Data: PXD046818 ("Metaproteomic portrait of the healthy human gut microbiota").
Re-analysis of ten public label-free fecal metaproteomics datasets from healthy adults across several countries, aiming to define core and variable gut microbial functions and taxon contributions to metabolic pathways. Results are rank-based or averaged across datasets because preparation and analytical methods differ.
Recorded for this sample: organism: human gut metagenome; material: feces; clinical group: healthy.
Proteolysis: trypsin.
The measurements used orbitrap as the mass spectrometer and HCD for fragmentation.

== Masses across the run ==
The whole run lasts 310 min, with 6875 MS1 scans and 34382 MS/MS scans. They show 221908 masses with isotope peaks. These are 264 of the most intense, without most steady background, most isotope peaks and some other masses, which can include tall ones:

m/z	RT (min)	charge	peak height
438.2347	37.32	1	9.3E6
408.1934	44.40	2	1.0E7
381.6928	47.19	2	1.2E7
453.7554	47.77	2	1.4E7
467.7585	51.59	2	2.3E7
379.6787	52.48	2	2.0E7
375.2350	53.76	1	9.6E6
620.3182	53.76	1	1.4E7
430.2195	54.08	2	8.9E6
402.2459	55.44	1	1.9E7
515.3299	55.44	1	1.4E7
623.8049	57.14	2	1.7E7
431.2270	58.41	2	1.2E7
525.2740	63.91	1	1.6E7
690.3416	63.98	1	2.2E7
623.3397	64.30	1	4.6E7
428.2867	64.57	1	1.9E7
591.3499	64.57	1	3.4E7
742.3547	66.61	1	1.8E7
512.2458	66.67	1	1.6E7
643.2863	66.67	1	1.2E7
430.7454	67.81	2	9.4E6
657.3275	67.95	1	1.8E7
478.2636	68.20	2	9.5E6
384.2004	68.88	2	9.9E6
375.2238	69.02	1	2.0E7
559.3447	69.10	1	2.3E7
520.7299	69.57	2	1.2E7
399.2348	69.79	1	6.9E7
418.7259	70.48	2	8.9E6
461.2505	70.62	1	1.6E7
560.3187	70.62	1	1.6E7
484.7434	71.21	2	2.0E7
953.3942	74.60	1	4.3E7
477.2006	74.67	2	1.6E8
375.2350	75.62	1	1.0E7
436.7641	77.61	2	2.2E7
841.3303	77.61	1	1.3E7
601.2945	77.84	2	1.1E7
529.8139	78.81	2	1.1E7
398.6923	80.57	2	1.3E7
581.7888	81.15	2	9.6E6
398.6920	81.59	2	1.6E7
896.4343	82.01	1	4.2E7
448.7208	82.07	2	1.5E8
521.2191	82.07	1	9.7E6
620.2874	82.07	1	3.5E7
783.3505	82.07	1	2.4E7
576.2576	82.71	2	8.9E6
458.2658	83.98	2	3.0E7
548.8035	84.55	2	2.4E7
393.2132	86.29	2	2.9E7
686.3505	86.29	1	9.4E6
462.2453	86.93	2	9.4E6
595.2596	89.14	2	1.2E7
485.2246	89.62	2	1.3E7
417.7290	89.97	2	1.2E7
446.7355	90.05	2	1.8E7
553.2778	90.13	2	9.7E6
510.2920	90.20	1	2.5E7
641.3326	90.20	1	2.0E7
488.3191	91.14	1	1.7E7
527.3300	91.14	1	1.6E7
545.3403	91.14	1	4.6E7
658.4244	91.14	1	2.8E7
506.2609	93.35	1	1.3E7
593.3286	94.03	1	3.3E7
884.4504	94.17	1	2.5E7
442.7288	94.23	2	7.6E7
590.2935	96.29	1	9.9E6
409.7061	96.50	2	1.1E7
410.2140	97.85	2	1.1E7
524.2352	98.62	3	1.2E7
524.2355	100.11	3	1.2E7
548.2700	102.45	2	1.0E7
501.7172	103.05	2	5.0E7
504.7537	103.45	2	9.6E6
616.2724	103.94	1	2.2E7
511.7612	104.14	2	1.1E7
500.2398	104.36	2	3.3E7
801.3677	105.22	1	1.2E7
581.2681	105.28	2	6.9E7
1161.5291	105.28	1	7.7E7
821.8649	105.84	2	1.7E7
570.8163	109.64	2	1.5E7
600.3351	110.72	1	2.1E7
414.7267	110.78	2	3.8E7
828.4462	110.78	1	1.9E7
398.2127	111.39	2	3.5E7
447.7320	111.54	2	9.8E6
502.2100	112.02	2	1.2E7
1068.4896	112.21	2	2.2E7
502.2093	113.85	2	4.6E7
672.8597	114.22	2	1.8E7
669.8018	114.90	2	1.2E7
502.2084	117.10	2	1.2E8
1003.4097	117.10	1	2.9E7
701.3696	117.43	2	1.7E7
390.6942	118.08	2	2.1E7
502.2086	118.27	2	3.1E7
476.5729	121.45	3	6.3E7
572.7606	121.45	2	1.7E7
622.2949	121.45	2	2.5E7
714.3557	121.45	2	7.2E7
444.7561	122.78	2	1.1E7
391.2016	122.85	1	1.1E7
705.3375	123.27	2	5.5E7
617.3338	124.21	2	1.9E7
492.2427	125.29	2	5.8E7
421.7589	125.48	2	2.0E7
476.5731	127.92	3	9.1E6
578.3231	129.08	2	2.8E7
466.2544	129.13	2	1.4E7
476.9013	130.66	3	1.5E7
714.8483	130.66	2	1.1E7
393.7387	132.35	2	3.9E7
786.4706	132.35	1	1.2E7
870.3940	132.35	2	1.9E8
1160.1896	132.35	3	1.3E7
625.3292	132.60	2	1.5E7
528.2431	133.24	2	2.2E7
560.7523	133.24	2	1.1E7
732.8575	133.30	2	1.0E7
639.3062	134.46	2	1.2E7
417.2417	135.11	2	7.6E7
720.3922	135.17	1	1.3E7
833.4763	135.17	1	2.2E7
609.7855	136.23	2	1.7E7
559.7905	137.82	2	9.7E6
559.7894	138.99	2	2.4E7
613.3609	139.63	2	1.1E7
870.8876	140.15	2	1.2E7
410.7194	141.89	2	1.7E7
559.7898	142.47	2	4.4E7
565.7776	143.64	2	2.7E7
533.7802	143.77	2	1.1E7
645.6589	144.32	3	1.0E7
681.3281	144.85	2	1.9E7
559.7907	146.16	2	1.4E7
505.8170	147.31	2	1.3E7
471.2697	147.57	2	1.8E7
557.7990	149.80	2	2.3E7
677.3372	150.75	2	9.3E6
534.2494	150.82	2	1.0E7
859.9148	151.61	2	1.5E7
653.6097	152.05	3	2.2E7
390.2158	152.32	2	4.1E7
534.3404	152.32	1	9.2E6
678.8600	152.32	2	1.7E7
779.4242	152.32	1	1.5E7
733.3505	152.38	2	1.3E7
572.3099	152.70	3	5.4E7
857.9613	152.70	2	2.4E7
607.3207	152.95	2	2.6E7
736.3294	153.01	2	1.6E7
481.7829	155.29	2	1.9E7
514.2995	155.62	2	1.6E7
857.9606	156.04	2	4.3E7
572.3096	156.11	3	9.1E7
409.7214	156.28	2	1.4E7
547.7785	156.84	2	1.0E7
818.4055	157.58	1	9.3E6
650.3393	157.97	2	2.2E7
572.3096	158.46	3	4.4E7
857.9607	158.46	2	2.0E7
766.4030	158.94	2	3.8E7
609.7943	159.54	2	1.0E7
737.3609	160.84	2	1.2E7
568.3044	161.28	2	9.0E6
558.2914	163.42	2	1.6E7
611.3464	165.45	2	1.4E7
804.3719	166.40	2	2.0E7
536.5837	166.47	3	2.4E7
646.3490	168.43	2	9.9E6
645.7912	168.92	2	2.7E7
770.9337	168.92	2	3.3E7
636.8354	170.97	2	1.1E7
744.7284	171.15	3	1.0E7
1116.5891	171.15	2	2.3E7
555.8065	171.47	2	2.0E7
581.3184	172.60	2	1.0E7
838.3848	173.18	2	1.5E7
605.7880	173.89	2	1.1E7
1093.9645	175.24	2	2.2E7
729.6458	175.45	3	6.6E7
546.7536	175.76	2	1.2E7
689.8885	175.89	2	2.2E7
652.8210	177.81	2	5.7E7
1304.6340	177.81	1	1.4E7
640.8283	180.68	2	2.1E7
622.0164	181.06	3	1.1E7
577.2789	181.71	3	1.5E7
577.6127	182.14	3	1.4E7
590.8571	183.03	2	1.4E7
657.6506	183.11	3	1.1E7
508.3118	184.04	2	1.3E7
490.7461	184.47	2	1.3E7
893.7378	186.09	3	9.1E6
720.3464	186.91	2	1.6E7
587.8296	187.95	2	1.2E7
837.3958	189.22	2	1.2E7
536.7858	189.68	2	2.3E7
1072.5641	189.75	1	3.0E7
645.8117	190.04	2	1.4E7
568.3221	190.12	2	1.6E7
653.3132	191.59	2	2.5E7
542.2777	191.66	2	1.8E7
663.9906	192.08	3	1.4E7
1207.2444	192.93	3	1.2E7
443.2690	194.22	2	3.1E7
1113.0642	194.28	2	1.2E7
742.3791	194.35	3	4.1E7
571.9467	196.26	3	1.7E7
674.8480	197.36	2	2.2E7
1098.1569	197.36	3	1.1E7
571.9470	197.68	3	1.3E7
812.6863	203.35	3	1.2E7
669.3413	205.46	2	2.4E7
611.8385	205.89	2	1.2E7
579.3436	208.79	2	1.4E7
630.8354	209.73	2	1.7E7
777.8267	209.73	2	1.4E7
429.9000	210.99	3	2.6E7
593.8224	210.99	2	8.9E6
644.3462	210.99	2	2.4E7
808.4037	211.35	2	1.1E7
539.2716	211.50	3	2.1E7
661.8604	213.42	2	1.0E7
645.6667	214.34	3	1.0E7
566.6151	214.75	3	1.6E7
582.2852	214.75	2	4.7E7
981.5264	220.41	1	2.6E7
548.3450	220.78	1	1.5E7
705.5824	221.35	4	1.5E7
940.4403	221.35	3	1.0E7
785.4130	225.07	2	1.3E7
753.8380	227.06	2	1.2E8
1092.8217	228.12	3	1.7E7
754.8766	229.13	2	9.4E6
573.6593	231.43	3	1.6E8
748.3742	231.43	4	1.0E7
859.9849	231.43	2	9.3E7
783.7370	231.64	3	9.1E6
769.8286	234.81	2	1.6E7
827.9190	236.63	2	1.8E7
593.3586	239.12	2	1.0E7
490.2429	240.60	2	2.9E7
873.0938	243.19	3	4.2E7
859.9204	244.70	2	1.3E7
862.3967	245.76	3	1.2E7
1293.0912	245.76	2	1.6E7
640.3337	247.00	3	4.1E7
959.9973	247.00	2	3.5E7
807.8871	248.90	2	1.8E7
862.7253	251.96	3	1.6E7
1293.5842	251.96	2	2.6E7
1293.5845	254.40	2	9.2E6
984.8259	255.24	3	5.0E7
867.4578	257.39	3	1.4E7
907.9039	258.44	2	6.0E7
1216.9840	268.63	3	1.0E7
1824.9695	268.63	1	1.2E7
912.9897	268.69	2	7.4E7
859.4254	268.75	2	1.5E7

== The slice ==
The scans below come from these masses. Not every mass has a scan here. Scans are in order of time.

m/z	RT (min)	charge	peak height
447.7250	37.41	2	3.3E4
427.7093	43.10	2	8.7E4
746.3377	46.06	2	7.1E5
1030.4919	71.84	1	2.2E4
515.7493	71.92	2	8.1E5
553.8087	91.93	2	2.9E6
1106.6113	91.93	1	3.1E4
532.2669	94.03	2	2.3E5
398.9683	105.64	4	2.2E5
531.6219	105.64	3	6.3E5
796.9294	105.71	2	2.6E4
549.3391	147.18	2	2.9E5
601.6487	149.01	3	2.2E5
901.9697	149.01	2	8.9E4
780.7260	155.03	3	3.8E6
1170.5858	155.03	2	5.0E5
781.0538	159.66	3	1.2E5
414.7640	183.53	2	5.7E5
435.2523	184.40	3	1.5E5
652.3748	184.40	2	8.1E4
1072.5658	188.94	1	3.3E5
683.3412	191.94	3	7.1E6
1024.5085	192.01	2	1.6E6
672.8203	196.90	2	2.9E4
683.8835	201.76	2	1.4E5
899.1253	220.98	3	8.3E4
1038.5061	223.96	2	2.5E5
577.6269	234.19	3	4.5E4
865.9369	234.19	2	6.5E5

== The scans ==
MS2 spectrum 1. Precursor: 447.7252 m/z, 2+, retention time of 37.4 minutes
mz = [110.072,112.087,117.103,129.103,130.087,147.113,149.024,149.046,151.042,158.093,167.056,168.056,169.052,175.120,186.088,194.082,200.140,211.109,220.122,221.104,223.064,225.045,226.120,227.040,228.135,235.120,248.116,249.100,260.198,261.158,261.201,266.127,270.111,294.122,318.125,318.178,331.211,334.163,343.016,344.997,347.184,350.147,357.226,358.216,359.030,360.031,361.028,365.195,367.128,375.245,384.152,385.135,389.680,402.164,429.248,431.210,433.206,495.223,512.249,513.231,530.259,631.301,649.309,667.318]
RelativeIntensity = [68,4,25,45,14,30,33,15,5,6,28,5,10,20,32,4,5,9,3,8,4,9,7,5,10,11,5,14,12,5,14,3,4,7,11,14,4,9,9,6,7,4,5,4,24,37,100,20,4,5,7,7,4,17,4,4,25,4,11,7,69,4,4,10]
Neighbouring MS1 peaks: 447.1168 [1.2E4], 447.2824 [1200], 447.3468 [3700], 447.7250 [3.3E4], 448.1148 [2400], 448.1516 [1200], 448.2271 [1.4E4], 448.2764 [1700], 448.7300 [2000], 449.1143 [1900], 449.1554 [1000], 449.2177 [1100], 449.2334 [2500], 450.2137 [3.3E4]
Suggested sequence: none found

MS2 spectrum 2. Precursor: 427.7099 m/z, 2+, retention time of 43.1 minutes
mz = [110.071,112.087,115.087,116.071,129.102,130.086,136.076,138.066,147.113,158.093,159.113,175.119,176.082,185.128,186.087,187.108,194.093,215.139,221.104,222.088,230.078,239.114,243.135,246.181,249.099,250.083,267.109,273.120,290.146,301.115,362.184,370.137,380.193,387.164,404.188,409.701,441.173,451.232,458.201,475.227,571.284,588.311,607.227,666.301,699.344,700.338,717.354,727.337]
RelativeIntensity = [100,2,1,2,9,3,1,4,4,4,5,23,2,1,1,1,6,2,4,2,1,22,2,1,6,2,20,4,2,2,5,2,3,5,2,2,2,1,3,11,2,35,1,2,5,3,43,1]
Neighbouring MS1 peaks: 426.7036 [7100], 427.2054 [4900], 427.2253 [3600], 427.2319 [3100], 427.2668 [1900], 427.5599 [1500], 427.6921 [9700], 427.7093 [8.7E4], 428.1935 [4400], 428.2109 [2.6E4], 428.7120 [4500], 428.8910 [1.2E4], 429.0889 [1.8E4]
Suggested sequence: HELANDR
ID confidence: high
Annotation: imm. H 110.071, imm. R-NH3 112.087, y1-NH3 158.093, y1 175.119, internal LA 185.128, internal AN 186.087, internal EL-CO 215.139, internal ND 230.078, a2 239.114, internal EL 243.135, b2-H2O 249.099, b2 267.109, y2-NH3 273.120, y2 290.146, internal AND 301.115, b3-H2O 362.184, b3 380.193, y3-NH3 387.164, y3 404.188, b4 451.232, y4-NH3 458.201, y4 475.227, y5-NH3 571.284, y5 588.311, y6-H2O 699.344, y6 717.354

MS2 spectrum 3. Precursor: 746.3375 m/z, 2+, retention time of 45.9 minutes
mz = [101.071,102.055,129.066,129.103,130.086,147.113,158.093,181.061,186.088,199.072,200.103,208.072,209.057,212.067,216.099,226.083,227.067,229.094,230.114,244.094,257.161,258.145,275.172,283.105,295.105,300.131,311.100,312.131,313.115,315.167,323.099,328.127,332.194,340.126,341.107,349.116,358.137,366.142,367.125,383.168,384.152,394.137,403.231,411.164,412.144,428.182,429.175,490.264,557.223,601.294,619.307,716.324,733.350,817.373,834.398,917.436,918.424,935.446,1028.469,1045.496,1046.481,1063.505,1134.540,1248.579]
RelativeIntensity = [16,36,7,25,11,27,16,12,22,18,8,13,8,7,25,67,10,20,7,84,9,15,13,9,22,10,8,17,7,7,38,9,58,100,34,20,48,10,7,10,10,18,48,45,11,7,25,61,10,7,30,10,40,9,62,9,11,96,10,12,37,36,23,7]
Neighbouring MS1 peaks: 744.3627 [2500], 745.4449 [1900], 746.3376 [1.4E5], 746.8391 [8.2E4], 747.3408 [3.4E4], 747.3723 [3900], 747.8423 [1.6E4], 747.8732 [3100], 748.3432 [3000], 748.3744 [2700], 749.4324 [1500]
Suggested sequence: ENNAQTTNESAGQK
ID confidence: high
Annotation: imm. Q 101.071, a1 102.055, internal AG 129.066, y1-H2O 129.103, y1-NH3 130.086, y1 147.113, internal NA-CO 158.093, internal NA 186.088, internal AQ 200.103, a2 216.099, b2-H2O 226.083, b2-NH3 227.067, internal NN 229.094, internal QT 230.114, b2 244.094, y2-H2O 257.161, y2-NH3 258.145, y2 275.172, internal NNA 300.131, y3-NH3 315.167, y3 332.194, b3-H2O 340.126, b3-NH3 341.107, b3 358.137, y4 403.231, b4-H2O 411.164, b4-NH3 412.144, b4 429.175, y5 490.264, y6-H2O 601.294, y6 619.307, y7-NH3 716.324, y7 733.350, y8-NH3 817.373, y8 834.398, y9-H2O 917.436, y9-NH3 918.424, y9 935.446, y10-H2O 1045.496, y10-NH3 1046.481, y10 1063.505, y11 1134.540, y12 1248.579

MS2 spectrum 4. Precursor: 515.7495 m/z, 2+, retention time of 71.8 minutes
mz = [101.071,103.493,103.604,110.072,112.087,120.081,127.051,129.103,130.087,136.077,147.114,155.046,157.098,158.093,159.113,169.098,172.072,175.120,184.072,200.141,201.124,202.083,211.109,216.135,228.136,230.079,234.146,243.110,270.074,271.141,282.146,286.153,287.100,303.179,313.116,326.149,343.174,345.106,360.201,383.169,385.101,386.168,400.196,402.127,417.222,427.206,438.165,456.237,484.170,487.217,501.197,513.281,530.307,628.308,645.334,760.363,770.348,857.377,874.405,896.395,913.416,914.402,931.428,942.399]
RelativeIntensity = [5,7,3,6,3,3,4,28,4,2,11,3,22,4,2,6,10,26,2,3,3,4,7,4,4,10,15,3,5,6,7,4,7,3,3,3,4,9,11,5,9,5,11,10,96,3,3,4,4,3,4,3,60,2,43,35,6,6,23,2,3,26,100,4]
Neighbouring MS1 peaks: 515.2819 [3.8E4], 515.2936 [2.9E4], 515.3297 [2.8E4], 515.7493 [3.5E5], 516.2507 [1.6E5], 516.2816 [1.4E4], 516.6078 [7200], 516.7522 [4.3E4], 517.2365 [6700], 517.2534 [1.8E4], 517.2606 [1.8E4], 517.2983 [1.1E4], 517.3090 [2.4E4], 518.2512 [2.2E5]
Suggested sequence: QAADDLNQR
ID confidence: high
Annotation: a1 101.071, imm. R-NH3 112.087, y1-NH3 158.093, y1 175.120, internal LN-CO 200.141, internal LN 228.136, internal NQ 243.110, b3 271.141, y2-NH3 286.153, y2 303.179, b4 386.168, y3-NH3 400.196, y3 417.222, b5-NH3 484.170, b5 501.197, y4-NH3 513.281, y4 530.307, y5-NH3 628.308, y5 645.334, y6 760.363

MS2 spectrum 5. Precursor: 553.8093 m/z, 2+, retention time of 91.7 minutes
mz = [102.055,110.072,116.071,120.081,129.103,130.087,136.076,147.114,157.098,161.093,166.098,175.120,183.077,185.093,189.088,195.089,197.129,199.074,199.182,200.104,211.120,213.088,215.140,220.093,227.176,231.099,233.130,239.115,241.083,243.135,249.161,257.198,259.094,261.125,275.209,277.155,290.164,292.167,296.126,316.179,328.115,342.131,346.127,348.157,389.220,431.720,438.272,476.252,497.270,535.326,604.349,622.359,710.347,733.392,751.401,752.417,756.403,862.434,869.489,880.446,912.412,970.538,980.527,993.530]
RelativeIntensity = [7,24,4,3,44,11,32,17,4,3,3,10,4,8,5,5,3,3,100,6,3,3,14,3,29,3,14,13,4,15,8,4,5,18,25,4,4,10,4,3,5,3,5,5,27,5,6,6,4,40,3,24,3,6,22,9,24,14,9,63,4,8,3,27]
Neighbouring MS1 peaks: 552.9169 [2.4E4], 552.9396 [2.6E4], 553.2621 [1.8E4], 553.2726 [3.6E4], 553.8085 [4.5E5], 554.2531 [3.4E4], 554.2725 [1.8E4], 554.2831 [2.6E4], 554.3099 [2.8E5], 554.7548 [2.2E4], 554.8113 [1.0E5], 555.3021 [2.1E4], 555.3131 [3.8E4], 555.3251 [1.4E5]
Suggested sequence: LLEESPYKK
ID confidence: high
Annotation: imm. E 102.055, y1-H2O 129.103, y1-NH3 130.087, imm. Y 136.076, y1 147.114, internal SP-CO 157.098, internal SP 185.093, a2 199.182, internal LE-CO 215.140, b2 227.176, internal EE-CO 231.099, internal PY-CO 233.130, internal EE-H2O 241.083, internal LE 243.135, y2-H2O 257.198, internal EE 259.094, internal PY 261.125, y2 275.209, internal YK 292.167, internal EES-H2O 328.115, internal EES 346.127, internal SPY 348.157, internal PYK 389.220, y7-H2O^2 431.720, y3 438.272, internal SPYK 476.252, y8^2 497.270, y4 535.326, y5-H2O 604.349, y5 622.359, y6-H2O 733.392, y6 751.401, y7-H2O 862.434, y7 880.446, y8 993.530

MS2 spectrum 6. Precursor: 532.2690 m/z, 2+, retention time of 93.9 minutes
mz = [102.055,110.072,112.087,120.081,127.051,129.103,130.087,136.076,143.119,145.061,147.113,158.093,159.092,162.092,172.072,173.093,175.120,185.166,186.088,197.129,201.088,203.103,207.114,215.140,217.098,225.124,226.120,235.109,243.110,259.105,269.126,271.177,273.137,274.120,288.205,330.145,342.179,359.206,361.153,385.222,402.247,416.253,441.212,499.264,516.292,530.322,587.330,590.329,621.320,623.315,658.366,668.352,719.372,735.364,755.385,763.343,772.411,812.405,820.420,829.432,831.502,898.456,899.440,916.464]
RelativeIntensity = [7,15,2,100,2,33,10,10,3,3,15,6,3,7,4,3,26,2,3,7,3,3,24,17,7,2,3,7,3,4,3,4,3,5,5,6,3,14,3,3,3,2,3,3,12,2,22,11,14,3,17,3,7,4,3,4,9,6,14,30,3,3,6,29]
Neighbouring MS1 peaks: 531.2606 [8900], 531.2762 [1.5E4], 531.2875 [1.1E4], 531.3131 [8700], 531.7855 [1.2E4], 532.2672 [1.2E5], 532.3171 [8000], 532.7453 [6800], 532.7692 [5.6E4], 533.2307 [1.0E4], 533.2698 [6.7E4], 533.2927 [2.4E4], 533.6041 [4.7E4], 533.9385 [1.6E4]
Suggested sequence: FSGNAANNLR
ID confidence: high
Annotation: imm. R-NH3 112.087, imm. F 120.081, internal SG-H2O 127.051, internal SG 145.061, y1-NH3 158.093, internal GN 172.072, y1 175.120, internal NA 186.088, a2 207.114, b2-H2O 217.098, b2 235.109, internal GNA 243.110, internal SGN 259.105, y2-NH3 271.177, b3-H2O 274.120, y2 288.205, internal SGNA 330.145, internal NNL 342.179, y3-NH3 385.222, y3 402.247, y4-NH3 499.264, y4 516.292, y5 587.330, y6 658.366, y7-NH3 755.385, y7 772.411, y8-NH3 812.405, y8 829.432, y9-H2O 898.456, y9-NH3 899.440, y9 916.464

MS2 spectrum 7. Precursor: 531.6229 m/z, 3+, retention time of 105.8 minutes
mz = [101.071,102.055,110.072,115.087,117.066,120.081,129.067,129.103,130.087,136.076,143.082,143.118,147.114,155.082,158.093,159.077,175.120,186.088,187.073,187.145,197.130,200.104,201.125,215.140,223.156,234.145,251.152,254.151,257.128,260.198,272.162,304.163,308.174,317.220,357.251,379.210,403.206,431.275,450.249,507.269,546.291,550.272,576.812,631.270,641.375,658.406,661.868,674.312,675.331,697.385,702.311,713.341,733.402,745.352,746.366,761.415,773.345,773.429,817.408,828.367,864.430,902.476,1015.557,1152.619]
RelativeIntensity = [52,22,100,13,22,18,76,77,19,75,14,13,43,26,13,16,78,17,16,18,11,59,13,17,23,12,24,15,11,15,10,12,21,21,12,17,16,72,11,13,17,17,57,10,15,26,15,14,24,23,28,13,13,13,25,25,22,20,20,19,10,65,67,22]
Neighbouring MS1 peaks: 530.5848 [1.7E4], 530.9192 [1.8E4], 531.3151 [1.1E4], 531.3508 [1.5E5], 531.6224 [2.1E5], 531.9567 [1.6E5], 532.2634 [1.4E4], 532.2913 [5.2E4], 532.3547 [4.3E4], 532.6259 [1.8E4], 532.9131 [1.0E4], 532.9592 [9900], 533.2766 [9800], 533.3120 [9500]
Suggested sequence: AGAAGLHIEDQVGAKR
ID confidence: high
Annotation: a2 101.071, imm. E 102.055, imm. H 110.072, internal AA-CO 115.087, b2 129.067, internal AA 143.082, y1-NH3 158.093, y1 175.120, b3 200.104, internal LH-CO 223.156, internal LH 251.152, internal GAAG 257.128, internal GLH 308.174, internal AGLH 379.210, y4 431.275, y10^2 576.812, y6-NH3 641.375, y6 658.406, y12^2 661.868, y13^2 697.385, y15^2 761.415, y7 773.429, y8 902.476, y9 1015.557, y10 1152.619

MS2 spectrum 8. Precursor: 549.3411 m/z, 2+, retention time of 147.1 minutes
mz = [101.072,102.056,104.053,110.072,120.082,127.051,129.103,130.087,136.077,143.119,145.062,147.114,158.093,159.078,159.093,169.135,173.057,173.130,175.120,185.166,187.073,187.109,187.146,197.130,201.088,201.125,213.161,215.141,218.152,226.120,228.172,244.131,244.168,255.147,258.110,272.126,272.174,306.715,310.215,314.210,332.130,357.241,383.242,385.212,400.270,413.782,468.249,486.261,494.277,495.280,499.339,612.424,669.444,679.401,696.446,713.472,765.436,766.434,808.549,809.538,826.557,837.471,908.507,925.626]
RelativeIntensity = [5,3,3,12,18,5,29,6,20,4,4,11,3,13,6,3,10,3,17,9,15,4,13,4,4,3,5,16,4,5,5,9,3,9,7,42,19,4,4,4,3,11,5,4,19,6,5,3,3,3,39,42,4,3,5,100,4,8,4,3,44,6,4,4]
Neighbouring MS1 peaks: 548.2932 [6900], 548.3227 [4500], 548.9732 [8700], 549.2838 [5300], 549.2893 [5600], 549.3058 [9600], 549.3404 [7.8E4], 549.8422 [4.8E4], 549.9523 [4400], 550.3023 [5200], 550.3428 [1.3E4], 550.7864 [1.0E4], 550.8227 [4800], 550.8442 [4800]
Suggested sequence: GDVLTLVKPR
ID confidence: high
Annotation: a2 145.062, y1-NH3 158.093, b2 173.057, y1 175.120, internal VL-CO 185.166, internal LT-CO 187.146, internal LT-H2O 197.130, internal VL 213.161, internal LT 215.141, internal VK 228.172, a3 244.131, y2-NH3 255.147, b3 272.126, y2 272.174, y5^2 306.715, internal VLT 314.210, y6^2 357.241, y3-NH3 383.242, b4 385.212, y3 400.270, y7^2 413.782, b5-H2O 468.249, b5 486.261, y4 499.339, y5 612.424, y6-NH3 696.446, y6 713.472, y7-H2O 808.549, y7-NH3 809.538, y7 826.557, y8 925.626

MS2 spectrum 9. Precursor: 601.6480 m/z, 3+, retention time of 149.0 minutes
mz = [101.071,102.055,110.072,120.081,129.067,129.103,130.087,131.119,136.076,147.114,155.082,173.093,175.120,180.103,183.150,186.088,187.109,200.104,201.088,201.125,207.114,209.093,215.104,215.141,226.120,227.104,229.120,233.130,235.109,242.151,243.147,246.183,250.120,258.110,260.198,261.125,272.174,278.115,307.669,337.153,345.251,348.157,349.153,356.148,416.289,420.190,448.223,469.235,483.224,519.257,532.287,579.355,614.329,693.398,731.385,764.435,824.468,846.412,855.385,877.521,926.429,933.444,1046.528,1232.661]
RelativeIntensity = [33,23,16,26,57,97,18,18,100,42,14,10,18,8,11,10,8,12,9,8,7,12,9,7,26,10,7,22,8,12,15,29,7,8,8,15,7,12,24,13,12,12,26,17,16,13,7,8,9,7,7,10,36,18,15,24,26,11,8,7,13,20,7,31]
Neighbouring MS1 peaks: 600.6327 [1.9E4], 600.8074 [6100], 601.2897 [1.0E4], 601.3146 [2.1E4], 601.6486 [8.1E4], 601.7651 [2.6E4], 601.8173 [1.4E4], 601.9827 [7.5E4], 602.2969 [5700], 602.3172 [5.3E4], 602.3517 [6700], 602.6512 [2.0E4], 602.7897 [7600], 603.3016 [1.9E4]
Suggested sequence: AGAENKPEELANYAVVK
ID confidence: high
Annotation: a2 101.071, imm. E 102.055, b2 129.067, y1-H2O 129.103, y1-NH3 130.087, imm. Y 136.076, y1 147.114, b3 200.104, y2 246.183, internal GAE 258.110, y3 345.251, internal ANY 349.153, internal PEE 356.148, y4 416.289, internal ANYA 420.190, internal NYAV 448.223, internal PEEL 469.235, y5 579.355, y6 693.398, y7 764.435, y8 877.521, b9 926.429, y11 1232.661

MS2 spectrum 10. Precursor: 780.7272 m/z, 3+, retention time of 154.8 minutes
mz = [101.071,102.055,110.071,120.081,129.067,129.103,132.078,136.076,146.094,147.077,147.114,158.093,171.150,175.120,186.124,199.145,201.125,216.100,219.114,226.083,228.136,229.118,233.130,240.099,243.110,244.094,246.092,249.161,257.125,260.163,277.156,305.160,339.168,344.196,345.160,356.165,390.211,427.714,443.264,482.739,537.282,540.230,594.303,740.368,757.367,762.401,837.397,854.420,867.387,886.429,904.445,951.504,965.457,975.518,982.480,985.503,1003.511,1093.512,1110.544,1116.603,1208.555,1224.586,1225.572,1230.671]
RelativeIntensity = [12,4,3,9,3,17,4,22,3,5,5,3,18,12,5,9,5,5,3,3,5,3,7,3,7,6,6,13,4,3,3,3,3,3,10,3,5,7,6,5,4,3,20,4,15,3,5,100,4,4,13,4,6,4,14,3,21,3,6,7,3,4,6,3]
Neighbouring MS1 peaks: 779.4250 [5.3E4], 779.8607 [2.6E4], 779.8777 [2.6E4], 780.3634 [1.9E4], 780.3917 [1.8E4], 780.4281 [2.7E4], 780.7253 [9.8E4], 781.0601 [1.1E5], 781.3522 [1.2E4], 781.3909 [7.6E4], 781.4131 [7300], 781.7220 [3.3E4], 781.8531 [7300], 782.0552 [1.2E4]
Suggested sequence: GKGTVSTESGVLNQQPYGFNTR
ID confidence: high
Annotation: imm. Q 101.071, imm. E 102.055, imm. F 120.081, imm. Y 136.076, y1-NH3 158.093, y1 175.120, b2 186.124, internal TV 201.125, internal NT 216.100, internal LN 228.136, internal NQ 243.110, internal QQ 257.125, b4 344.196, y3 390.211, y7^2 427.714, b5 443.264, y8-H2O^2 482.739, y4 537.282, y5 594.303, y6 757.367, y7-NH3 837.397, y7 854.420, b10-H2O 886.429, b10 904.445, y8-NH3 965.457, a11 975.518, y8 982.480, b11-H2O 985.503, b11 1003.511, y9-NH3 1093.512, y9 1110.544, b12 1116.603, y10 1224.586

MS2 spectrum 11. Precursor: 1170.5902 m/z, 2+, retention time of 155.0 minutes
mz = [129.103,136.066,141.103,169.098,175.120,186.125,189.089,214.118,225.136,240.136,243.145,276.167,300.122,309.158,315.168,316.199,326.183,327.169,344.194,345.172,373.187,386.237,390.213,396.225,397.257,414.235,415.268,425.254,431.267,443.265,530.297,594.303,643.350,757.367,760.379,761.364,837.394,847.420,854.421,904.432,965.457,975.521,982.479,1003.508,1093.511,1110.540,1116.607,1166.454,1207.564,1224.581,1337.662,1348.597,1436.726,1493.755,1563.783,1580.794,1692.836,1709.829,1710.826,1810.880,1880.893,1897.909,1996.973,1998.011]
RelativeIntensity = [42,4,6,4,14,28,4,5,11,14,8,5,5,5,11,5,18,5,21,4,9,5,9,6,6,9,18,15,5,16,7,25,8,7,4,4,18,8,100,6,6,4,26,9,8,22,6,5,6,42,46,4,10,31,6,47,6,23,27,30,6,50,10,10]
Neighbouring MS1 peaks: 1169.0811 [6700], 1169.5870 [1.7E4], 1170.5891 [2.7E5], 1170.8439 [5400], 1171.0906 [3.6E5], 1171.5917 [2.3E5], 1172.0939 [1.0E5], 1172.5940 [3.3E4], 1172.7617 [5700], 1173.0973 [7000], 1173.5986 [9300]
Same neutral mass as scan 10, at another charge and at about the same time. Shared peaks include scan 10's y1, y3, y5, y6, y7, y8, y9 and y10.
Suggested sequence: GKGTVSTESGVLNQQPYGFNTR
ID confidence: high
Annotation: b2-NH3 169.098, y1 175.120, b2 186.125, internal ST 189.089, b3-H2O 225.136, b3 243.145, y2 276.167, a4 316.199, b4-H2O 326.183, b4-NH3 327.169, b4 344.194, y3-NH3 373.187, y3 390.213, a5 415.268, b5-H2O 425.254, b5 443.265, b6 530.297, y5 594.303, y6 757.367, b8 760.379, y7-NH3 837.394, b9 847.420, y7 854.421, b10 904.432, y8-NH3 965.457, a11 975.521, y8 982.479, b11 1003.508, y9-NH3 1093.511, y9 1110.540, b12 1116.607, y10-NH3 1207.564, y10 1224.581, y11 1337.662, y12 1436.726, y13 1493.755, y14-NH3 1563.783, y14 1580.794, y15 1709.829, y15 13C 1710.826, y16 1810.880, y17-NH3 1880.893, y17 1897.909, y18 1996.973

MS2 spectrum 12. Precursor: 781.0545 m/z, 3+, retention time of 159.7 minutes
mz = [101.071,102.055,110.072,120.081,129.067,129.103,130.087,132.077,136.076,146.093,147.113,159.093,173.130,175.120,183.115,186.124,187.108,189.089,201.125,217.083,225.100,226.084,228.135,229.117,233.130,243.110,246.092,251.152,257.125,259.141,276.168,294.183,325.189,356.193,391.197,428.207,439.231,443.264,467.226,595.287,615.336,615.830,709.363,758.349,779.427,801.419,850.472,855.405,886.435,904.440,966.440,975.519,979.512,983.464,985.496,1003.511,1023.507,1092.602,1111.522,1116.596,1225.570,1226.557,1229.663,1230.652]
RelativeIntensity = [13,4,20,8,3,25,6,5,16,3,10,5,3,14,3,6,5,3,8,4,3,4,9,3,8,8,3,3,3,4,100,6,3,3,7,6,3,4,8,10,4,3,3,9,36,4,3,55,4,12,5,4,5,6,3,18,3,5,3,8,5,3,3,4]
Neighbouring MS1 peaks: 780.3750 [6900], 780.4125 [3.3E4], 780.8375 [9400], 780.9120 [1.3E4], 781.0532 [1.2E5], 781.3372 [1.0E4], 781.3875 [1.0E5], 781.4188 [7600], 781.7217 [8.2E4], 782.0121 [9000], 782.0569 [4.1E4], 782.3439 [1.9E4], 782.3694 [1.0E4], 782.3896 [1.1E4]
Compared with scan 11, this peptide measures about 0.98 Da heavier. The peaks in common include that scan's b2, b5, b10, b11, b12, y1 and y2. Shifted by that mass: that scan's y3 to 391.197, y5 to 595.287, y6 to 758.349, y7 to 855.405, y8 to 983.464.
Suggested sequence: GKGTVSTESGVLNQQPYGFN[+0.9840]TR
ID confidence: high
Annotation: imm. Q 101.071, imm. E 102.055, imm. F 120.081, imm. Y 136.076, internal TV-CO 173.130, y1 175.120, internal TV-H2O 183.115, b2 186.124, internal VS 187.108, internal ST 189.089, internal TV 201.125, internal ES 217.083, internal LN 228.135, internal NQ 243.110, internal QQ 257.125, y2-NH3 259.141, y2 276.168, internal LNQ 356.193, y3 391.197, y7^2 428.207, b5 443.264, y5 595.287, b13^2 615.830, y6 758.349, y7 855.405, b10-H2O 886.435, b10 904.440, y8-NH3 966.440, a11 975.519, y8 983.464, b11-H2O 985.496, b11 1003.511, y9 1111.522, b12 1116.596, y10 1225.570

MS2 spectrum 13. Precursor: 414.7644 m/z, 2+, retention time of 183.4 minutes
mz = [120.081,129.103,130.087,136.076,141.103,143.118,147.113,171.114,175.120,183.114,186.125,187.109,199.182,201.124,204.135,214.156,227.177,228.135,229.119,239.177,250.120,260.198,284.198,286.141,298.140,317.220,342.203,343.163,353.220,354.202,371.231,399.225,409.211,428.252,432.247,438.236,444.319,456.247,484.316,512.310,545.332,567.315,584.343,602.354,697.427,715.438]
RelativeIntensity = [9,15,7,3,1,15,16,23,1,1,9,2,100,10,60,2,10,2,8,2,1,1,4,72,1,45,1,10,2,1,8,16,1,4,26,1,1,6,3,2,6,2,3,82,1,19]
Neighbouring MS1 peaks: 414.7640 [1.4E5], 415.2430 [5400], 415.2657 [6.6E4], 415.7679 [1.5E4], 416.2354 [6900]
Suggested sequence: LLGLDLGK
ID confidence: low
Lower-ranked matches: LIGIDLGK - low
Mass alone cannot separate the I and L versions.
Annotation (top candidate): y1-H2O 129.103, y1-NH3 130.087, internal LG-CO 143.118, y1 147.113, internal LG 171.114, y2-H2O 186.125, y2-NH3 187.109, a2 199.182, internal LD-CO 201.124, y2 204.135, b2 227.177, internal LD 229.119, b3 284.198, internal GLD 286.141, y3 317.220, internal LDL 342.203, internal LGLD 399.225, y4 432.247, a5 484.316, b5 512.310, y5 545.332, y6-H2O 584.343, y6 602.354, y7-H2O 697.427, y7 715.438

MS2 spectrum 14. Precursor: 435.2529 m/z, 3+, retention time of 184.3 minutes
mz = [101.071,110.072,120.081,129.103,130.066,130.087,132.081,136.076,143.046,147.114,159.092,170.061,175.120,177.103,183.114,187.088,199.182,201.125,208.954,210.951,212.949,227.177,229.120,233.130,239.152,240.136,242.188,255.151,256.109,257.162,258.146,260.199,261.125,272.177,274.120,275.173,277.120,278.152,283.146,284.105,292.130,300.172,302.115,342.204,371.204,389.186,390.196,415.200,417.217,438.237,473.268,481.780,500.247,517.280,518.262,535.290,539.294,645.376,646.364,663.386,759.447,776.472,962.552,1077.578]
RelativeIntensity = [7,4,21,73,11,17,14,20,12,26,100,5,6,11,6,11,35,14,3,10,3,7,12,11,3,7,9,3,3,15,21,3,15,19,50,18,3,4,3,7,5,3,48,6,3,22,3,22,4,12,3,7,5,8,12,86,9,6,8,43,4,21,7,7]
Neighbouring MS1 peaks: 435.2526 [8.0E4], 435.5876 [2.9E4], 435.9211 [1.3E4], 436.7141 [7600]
Suggested sequence: ILDWIKPYQK
ID confidence: high
Annotation: imm. Q 101.071, y1-H2O 129.103, y1-NH3 130.087, imm. Y 136.076, y1 147.114, imm. W 159.092, a2 199.182, internal LD-CO 201.125, b2 227.177, internal LD 229.120, internal PY-CO 233.130, internal IK 242.188, y2-H2O 257.162, y2-NH3 258.146, internal PY 261.125, internal WI-CO 272.177, internal DW-CO 274.120, y2 275.173, internal YQ 292.130, internal WI 300.172, internal DW 302.115, b3 342.204, internal PYQ 389.186, internal LDW 415.200, y3 438.237, y7-NH3^2 473.268, y7^2 481.780, y4-H2O 517.280, y4-NH3 518.262, y4 535.290, y8^2 539.294, y5-NH3 646.364, y5 663.386, y6-NH3 759.447, y6 776.472, y7 962.552, y8 1077.578

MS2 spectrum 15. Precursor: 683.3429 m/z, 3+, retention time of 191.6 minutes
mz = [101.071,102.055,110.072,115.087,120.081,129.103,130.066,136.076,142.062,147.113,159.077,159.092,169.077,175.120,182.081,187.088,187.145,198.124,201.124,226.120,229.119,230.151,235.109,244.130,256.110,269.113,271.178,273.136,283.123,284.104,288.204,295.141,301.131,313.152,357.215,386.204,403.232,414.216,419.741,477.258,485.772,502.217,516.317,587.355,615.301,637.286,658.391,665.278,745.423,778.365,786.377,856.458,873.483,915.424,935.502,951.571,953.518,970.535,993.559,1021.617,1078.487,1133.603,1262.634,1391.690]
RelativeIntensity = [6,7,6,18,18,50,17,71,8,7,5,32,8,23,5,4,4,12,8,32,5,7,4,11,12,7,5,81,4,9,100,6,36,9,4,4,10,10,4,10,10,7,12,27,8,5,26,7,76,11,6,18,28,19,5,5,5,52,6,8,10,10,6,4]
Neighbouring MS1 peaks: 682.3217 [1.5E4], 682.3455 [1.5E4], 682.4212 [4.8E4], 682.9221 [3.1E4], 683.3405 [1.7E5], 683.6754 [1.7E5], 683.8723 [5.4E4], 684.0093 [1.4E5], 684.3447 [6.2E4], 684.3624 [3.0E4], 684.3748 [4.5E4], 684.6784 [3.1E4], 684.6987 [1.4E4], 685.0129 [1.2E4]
Suggested sequence: NWIDKEEYPQSAAIDLR
ID confidence: high
Annotation: imm. Q 101.071, imm. E 102.055, imm. Y 136.076, internal SA 159.077, imm. W 159.092, y1 175.120, internal PQ-CO 198.124, internal ID-CO 201.124, internal PQ 226.120, internal ID 229.119, internal DK 244.130, y2-NH3 271.178, a2 273.136, b2-H2O 283.123, b2-NH3 284.104, y2 288.204, internal PQS-H2O 295.141, b2 301.131, internal PQS 313.152, internal IDK 357.215, y3-NH3 386.204, y3 403.232, b3 414.216, y9-NH3^2 477.258, y9^2 485.772, internal DKEE 502.217, y4 516.317, y5 587.355, y6 658.391, y7 745.423, b6 786.377, y8-NH3 856.458, y8 873.483, b7 915.424, y9-NH3 953.518, y9 970.535, b8 1078.487, y10 1133.603, y11 1262.634, y12 1391.690

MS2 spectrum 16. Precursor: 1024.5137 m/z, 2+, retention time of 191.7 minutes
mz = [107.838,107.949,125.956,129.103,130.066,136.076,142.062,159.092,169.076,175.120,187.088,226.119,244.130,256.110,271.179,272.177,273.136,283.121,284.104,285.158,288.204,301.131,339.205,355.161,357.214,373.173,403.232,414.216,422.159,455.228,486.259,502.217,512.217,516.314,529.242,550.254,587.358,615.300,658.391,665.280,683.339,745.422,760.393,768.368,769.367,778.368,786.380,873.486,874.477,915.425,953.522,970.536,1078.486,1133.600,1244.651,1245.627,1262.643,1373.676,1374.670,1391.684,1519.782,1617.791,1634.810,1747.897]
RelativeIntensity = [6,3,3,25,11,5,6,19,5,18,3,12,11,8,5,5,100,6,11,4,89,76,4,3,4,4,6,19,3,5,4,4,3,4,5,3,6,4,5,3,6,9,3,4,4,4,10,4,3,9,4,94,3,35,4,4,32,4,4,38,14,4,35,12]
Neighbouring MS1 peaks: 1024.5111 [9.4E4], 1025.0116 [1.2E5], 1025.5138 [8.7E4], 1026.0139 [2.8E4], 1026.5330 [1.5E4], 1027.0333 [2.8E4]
The same neutral mass as scan 15, at another charge and at about the same time. Shared peaks include scan 15's y5, y6, y7, y8, y9, y10, y11 and y12.
Suggested sequence: NWIDKEEYPQSAAIDLR
ID confidence: high
Annotation: imm. Y 136.076, imm. W 159.092, y1 175.120, internal PQ 226.119, internal DK 244.130, y2-NH3 271.179, a2 273.136, b2-H2O 283.121, b2-NH3 284.104, y2 288.204, b2 301.131, internal DKE-H2O 355.161, internal IDK 357.214, internal DKE 373.173, y3 403.232, b3 414.216, internal EEY 422.159, internal PQSAA 455.228, internal IDKE 486.259, internal DKEE 502.217, b4-NH3 512.217, y4 516.314, b4 529.242, internal KEEY 550.254, y5 587.358, y6 658.391, y7 745.422, y13^2 760.393, b6-H2O 768.368, b6 786.380, y8 873.486, b7 915.425, y9 970.536, b8 1078.486, y10 1133.600, y11-NH3 1245.627, y11 1262.643, y12-H2O 1373.676, y12-NH3 1374.670, y12 1391.684, y13 1519.782, y14-NH3 1617.791, y14 1634.810, y15 1747.897

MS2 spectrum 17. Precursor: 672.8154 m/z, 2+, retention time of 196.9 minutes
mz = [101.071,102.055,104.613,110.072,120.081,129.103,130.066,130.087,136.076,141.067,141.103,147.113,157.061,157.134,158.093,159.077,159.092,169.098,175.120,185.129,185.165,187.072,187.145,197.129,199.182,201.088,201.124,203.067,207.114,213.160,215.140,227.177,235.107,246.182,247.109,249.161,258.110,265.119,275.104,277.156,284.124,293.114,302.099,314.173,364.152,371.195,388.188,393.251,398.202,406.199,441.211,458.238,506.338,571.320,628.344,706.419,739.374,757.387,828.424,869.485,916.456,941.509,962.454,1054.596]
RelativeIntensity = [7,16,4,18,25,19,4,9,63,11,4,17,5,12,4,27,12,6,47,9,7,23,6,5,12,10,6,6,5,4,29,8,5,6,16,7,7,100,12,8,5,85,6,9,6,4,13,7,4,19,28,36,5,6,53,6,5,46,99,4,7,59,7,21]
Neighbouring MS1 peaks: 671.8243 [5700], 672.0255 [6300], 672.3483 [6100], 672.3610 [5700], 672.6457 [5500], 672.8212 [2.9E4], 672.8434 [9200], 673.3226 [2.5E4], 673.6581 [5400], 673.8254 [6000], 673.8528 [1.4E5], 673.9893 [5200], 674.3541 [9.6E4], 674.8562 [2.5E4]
Suggested sequence: GEDSSYAELFVK
ID confidence: fairly high
Annotation: imm. E 102.055, imm. F 120.081, y1-H2O 129.103, y1-NH3 130.087, imm. Y 136.076, y1 147.113, a2 159.077, b2 187.072, y2 246.182, b3 302.099, y3 393.251, y4 506.338, y6 706.419, y7 869.485

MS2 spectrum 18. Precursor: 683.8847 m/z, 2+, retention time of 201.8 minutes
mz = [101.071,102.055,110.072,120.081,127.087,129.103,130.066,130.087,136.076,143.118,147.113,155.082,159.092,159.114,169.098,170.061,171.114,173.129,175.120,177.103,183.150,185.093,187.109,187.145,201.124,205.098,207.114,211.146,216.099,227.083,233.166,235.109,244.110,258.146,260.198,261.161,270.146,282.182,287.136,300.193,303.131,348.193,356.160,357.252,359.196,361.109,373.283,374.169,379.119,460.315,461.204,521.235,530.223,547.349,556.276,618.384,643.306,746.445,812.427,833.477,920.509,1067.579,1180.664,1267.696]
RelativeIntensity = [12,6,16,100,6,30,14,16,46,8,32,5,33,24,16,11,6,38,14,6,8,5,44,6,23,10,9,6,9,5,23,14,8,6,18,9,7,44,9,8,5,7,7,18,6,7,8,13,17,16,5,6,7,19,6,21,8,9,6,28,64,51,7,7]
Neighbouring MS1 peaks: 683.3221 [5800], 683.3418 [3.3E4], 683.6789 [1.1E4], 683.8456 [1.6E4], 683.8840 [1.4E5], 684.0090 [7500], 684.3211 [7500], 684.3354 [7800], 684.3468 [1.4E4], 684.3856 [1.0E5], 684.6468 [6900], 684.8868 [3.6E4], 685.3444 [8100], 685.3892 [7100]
Suggested sequence: VSIFSSQASSLIK
ID confidence: high
Annotation: imm. Q 101.071, imm. F 120.081, y1-H2O 129.103, y1-NH3 130.087, y1 147.113, a2 159.114, b2-H2O 169.098, internal SI-CO 173.129, b2 187.109, internal SI 201.124, internal FS-CO 207.114, internal SQ 216.099, internal IF-CO 233.166, internal FS 235.109, y2 260.198, internal IF 261.161, b3-H2O 282.182, internal SQA 287.136, b3 300.193, internal SSQ 303.131, internal SIF 348.193, internal ASSL 359.196, y3 373.283, internal SSQA 374.169, y4 460.315, y5 547.349, y6 618.384, y7 746.445, y8 833.477, y9 920.509, y10 1067.579, y11 1180.664, y12 1267.696

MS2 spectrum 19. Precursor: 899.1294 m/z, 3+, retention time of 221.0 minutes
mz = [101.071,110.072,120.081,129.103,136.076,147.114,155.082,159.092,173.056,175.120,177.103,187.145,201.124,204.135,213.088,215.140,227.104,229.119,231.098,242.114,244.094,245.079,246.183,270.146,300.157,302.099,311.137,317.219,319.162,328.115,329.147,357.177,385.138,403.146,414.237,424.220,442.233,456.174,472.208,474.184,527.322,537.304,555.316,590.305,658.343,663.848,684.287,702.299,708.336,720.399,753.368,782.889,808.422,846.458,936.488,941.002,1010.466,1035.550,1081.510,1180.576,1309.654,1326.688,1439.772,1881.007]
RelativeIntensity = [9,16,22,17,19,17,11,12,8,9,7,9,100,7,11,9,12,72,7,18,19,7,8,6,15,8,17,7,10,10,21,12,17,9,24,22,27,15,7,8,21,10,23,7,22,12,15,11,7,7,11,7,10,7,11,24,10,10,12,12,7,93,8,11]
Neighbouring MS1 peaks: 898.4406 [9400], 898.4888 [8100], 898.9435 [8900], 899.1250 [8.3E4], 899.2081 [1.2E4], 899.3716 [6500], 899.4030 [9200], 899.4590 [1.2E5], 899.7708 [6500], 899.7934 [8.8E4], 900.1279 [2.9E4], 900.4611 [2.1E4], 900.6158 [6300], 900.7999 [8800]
Suggested sequence: DLAGDETIPGSSLLPGHVQAYQEAVK
ID confidence: high
Annotation: imm. Q 101.071, imm. H 110.072, y1-H2O 129.103, imm. Y 136.076, y1 147.114, internal PG 155.082, internal GD 173.056, internal TI-CO 187.145, a2 201.124, internal ET-H2O 213.088, internal TI 215.140, b2 229.119, internal ET 231.098, internal PGS 242.114, internal AGD 244.094, internal DE 245.079, y2 246.183, b3 300.157, internal GDE 302.099, internal QEA-H2O 311.137, y3 317.219, internal QEA 329.147, b4 357.177, internal GDET 403.146, internal PGSSL 442.233, b5 472.208, internal PGSSLL 555.316, internal PGHVQA 590.305, y12^2 663.848, b7-H2O 684.287, b7 702.299, y13^2 720.399, y7 808.422, y8 936.488, y18^2 941.002, y9 1035.550, y12-NH3 1309.654, y12 1326.688, y13 1439.772, y18 1881.007

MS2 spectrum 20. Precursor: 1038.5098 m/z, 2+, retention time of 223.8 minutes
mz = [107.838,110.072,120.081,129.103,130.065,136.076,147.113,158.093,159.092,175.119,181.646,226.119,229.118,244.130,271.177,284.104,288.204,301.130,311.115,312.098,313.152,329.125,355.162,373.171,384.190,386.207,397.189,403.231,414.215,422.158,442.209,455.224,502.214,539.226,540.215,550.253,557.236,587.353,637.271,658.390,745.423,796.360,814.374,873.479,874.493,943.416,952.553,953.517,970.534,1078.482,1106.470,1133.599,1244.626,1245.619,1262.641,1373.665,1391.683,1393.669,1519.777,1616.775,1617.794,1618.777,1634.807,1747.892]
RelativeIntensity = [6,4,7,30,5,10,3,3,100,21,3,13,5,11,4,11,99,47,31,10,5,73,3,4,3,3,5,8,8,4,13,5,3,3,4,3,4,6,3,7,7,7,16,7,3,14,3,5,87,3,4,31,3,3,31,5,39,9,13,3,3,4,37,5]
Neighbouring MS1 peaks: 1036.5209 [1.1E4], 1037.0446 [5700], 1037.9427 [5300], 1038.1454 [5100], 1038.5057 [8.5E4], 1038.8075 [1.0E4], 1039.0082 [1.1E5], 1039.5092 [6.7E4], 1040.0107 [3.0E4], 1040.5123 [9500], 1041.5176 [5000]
Relative to scan 16, the neutral mass is about 27.99 Da heavier. Shared peaks include scan 16's y8, y9, y10, y11, y12, y13, y14 and y15. Moved by the same mass: scan 16's b2 to 329.125, b3 to 442.209, b4 to 557.236, b6 to 814.374, b7 to 943.416.
Suggested sequence: [+27.9949]-NWIDKEEYPQSAAIDLR
ID confidence: medium
Annotation: imm. Y 136.076, y1-NH3 158.093, imm. W 159.092, y1 175.119, internal PQ 226.119, internal ID 229.118, internal DK 244.130, y2-NH3 271.177, y2 288.204, a2 301.130, b2-H2O 311.115, b2-NH3 312.098, internal PQS 313.152, b2 329.125, internal DKE-H2O 355.162, internal DKE 373.171, internal PQSA 384.190, y3-NH3 386.207, y3 403.231, a3 414.215, internal EEY 422.158, b3 442.209, internal PQSAA 455.224, internal DKEE 502.214, b4-H2O 539.226, b4-NH3 540.215, internal KEEY 550.253, b4 557.236, y5 587.353, y6 658.390, y7 745.423, b6-H2O 796.360, b6 814.374, y8 873.479, b7 943.416, y9 970.534, y10 1133.599, y11-H2O 1244.626, y11-NH3 1245.619, y11 1262.641, y12-H2O 1373.665, y12 1391.683, y13 1519.777, y14-NH3 1617.794, y14 1634.807, y15 1747.892

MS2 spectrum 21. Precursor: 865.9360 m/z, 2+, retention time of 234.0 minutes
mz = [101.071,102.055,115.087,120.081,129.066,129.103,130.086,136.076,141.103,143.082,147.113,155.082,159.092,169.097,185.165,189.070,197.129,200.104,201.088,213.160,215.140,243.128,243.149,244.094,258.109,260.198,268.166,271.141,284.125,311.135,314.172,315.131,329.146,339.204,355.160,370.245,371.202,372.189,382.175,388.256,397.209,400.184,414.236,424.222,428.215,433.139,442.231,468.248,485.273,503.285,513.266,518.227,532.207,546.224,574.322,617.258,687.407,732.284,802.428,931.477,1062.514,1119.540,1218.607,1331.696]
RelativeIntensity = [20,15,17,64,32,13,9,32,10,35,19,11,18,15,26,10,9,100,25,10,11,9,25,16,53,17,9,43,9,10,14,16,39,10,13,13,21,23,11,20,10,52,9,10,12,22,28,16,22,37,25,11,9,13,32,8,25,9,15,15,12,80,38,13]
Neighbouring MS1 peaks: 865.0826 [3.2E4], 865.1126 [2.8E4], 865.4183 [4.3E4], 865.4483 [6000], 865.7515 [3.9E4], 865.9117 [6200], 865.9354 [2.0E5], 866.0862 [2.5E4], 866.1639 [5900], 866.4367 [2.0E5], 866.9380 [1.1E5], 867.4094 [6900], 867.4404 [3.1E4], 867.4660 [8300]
Suggested sequence: AAGAELVGMEDLADQIK
ID confidence: high
Annotation: imm. Q 101.071, imm. E 102.055, a2 115.087, internal AG 129.066, y1-H2O 129.103, y1-NH3 130.086, b2 143.082, y1 147.113, internal LV-CO 185.165, internal GM 189.070, b3 200.104, internal AE 201.088, internal LV 213.160, internal DQ 244.094, internal GAE 258.109, y2 260.198, b4 271.141, internal AEL 314.172, internal ADQ 315.131, internal AGAE 329.146, y3-H2O 370.245, a5 372.189, b5-H2O 382.175, y3 388.256, b5 400.184, internal LADQ 428.215, internal GMED 433.139, y4-H2O 485.273, y4 503.285, b6 513.266, y5 574.322, y6 687.407, y7 802.428, y8 931.477, y9 1062.514, y10 1119.540, y11 1218.607, y12 1331.696

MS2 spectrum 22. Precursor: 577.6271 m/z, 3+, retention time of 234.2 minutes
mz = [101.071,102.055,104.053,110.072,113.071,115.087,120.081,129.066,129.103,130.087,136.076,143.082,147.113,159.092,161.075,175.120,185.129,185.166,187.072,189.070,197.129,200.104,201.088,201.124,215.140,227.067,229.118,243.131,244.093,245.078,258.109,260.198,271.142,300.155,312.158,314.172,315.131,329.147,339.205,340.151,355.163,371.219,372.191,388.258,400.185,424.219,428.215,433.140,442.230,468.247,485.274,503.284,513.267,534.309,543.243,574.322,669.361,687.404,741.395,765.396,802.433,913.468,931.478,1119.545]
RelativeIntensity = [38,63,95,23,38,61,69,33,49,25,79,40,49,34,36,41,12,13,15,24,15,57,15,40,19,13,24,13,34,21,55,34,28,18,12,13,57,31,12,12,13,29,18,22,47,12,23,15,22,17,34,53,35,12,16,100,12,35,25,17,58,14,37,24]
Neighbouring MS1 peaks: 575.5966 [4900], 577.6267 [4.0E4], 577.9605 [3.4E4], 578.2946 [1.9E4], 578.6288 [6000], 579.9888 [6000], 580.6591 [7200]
The same neutral mass as scan 21, at another charge and at about the same time. The peaks in common include that scan's y2, y3, y4, y5, y6, y7, y8 and y10.
Suggested sequence: AAGAELVGMEDLADQIK
ID confidence: high
Annotation: imm. Q 101.071, imm. E 102.055, imm. M 104.053, a2 115.087, internal AG 129.066, y1-H2O 129.103, y1-NH3 130.087, b2 143.082, y1 147.113, internal GM-CO 161.075, internal LA 185.129, internal AD 187.072, internal GM 189.070, b3 200.104, internal AE 201.088, internal DL-CO 201.124, internal ED-H2O 227.067, internal DL 229.118, internal DQ 244.093, internal ED 245.078, internal GAE 258.109, y2 260.198, b4 271.142, internal DLA 300.155, internal AEL 314.172, internal ADQ 315.131, internal AGAE 329.147, a5 372.191, y3 388.258, b5 400.185, internal LADQ 428.215, internal GMED 433.140, y4-H2O 485.274, y4 503.284, b6 513.267, y5 574.322, b8 669.361, y6 687.404, y7 802.433, y8-H2O 913.468, y8 931.478, y10 1119.545

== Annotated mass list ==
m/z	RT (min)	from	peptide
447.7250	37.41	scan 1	unknown
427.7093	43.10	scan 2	HELANDR
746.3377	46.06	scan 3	ENNAQTTNESAGQK
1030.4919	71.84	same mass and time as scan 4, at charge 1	QAADDLNQR
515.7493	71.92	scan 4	QAADDLNQR
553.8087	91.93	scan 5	LLEESPYKK
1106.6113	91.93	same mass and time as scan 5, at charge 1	LLEESPYKK
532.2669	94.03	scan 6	FSGNAANNLR
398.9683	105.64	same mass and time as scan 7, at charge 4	AGAAGLHIEDQVGAKR
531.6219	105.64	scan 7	AGAAGLHIEDQVGAKR
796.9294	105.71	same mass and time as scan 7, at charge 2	AGAAGLHIEDQVGAKR
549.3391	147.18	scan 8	GDVLTLVKPR
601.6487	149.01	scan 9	AGAENKPEELANYAVVK
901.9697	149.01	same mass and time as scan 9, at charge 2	AGAENKPEELANYAVVK
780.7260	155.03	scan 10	GKGTVSTESGVLNQQPYGFNTR
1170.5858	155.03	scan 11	GKGTVSTESGVLNQQPYGFNTR
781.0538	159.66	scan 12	GKGTVSTESGVLNQQPYGFN[+0.9840]TR
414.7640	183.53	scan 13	LLGLDLGK (I or L uncertain)
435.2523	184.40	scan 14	ILDWIKPYQK
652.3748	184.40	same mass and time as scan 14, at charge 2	ILDWIKPYQK
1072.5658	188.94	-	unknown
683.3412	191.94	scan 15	NWIDKEEYPQSAAIDLR
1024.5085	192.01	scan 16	NWIDKEEYPQSAAIDLR
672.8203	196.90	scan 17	GEDSSYAELFVK
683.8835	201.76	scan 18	VSIFSSQASSLIK
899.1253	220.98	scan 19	DLAGDETIPGSSLLPGHVQAYQEAVK
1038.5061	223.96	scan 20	[+27.9949]-NWIDKEEYPQSAAIDLR (uncertain)
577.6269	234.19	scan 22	AAGAELVGMEDLADQIK
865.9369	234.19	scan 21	AAGAELVGMEDLADQIK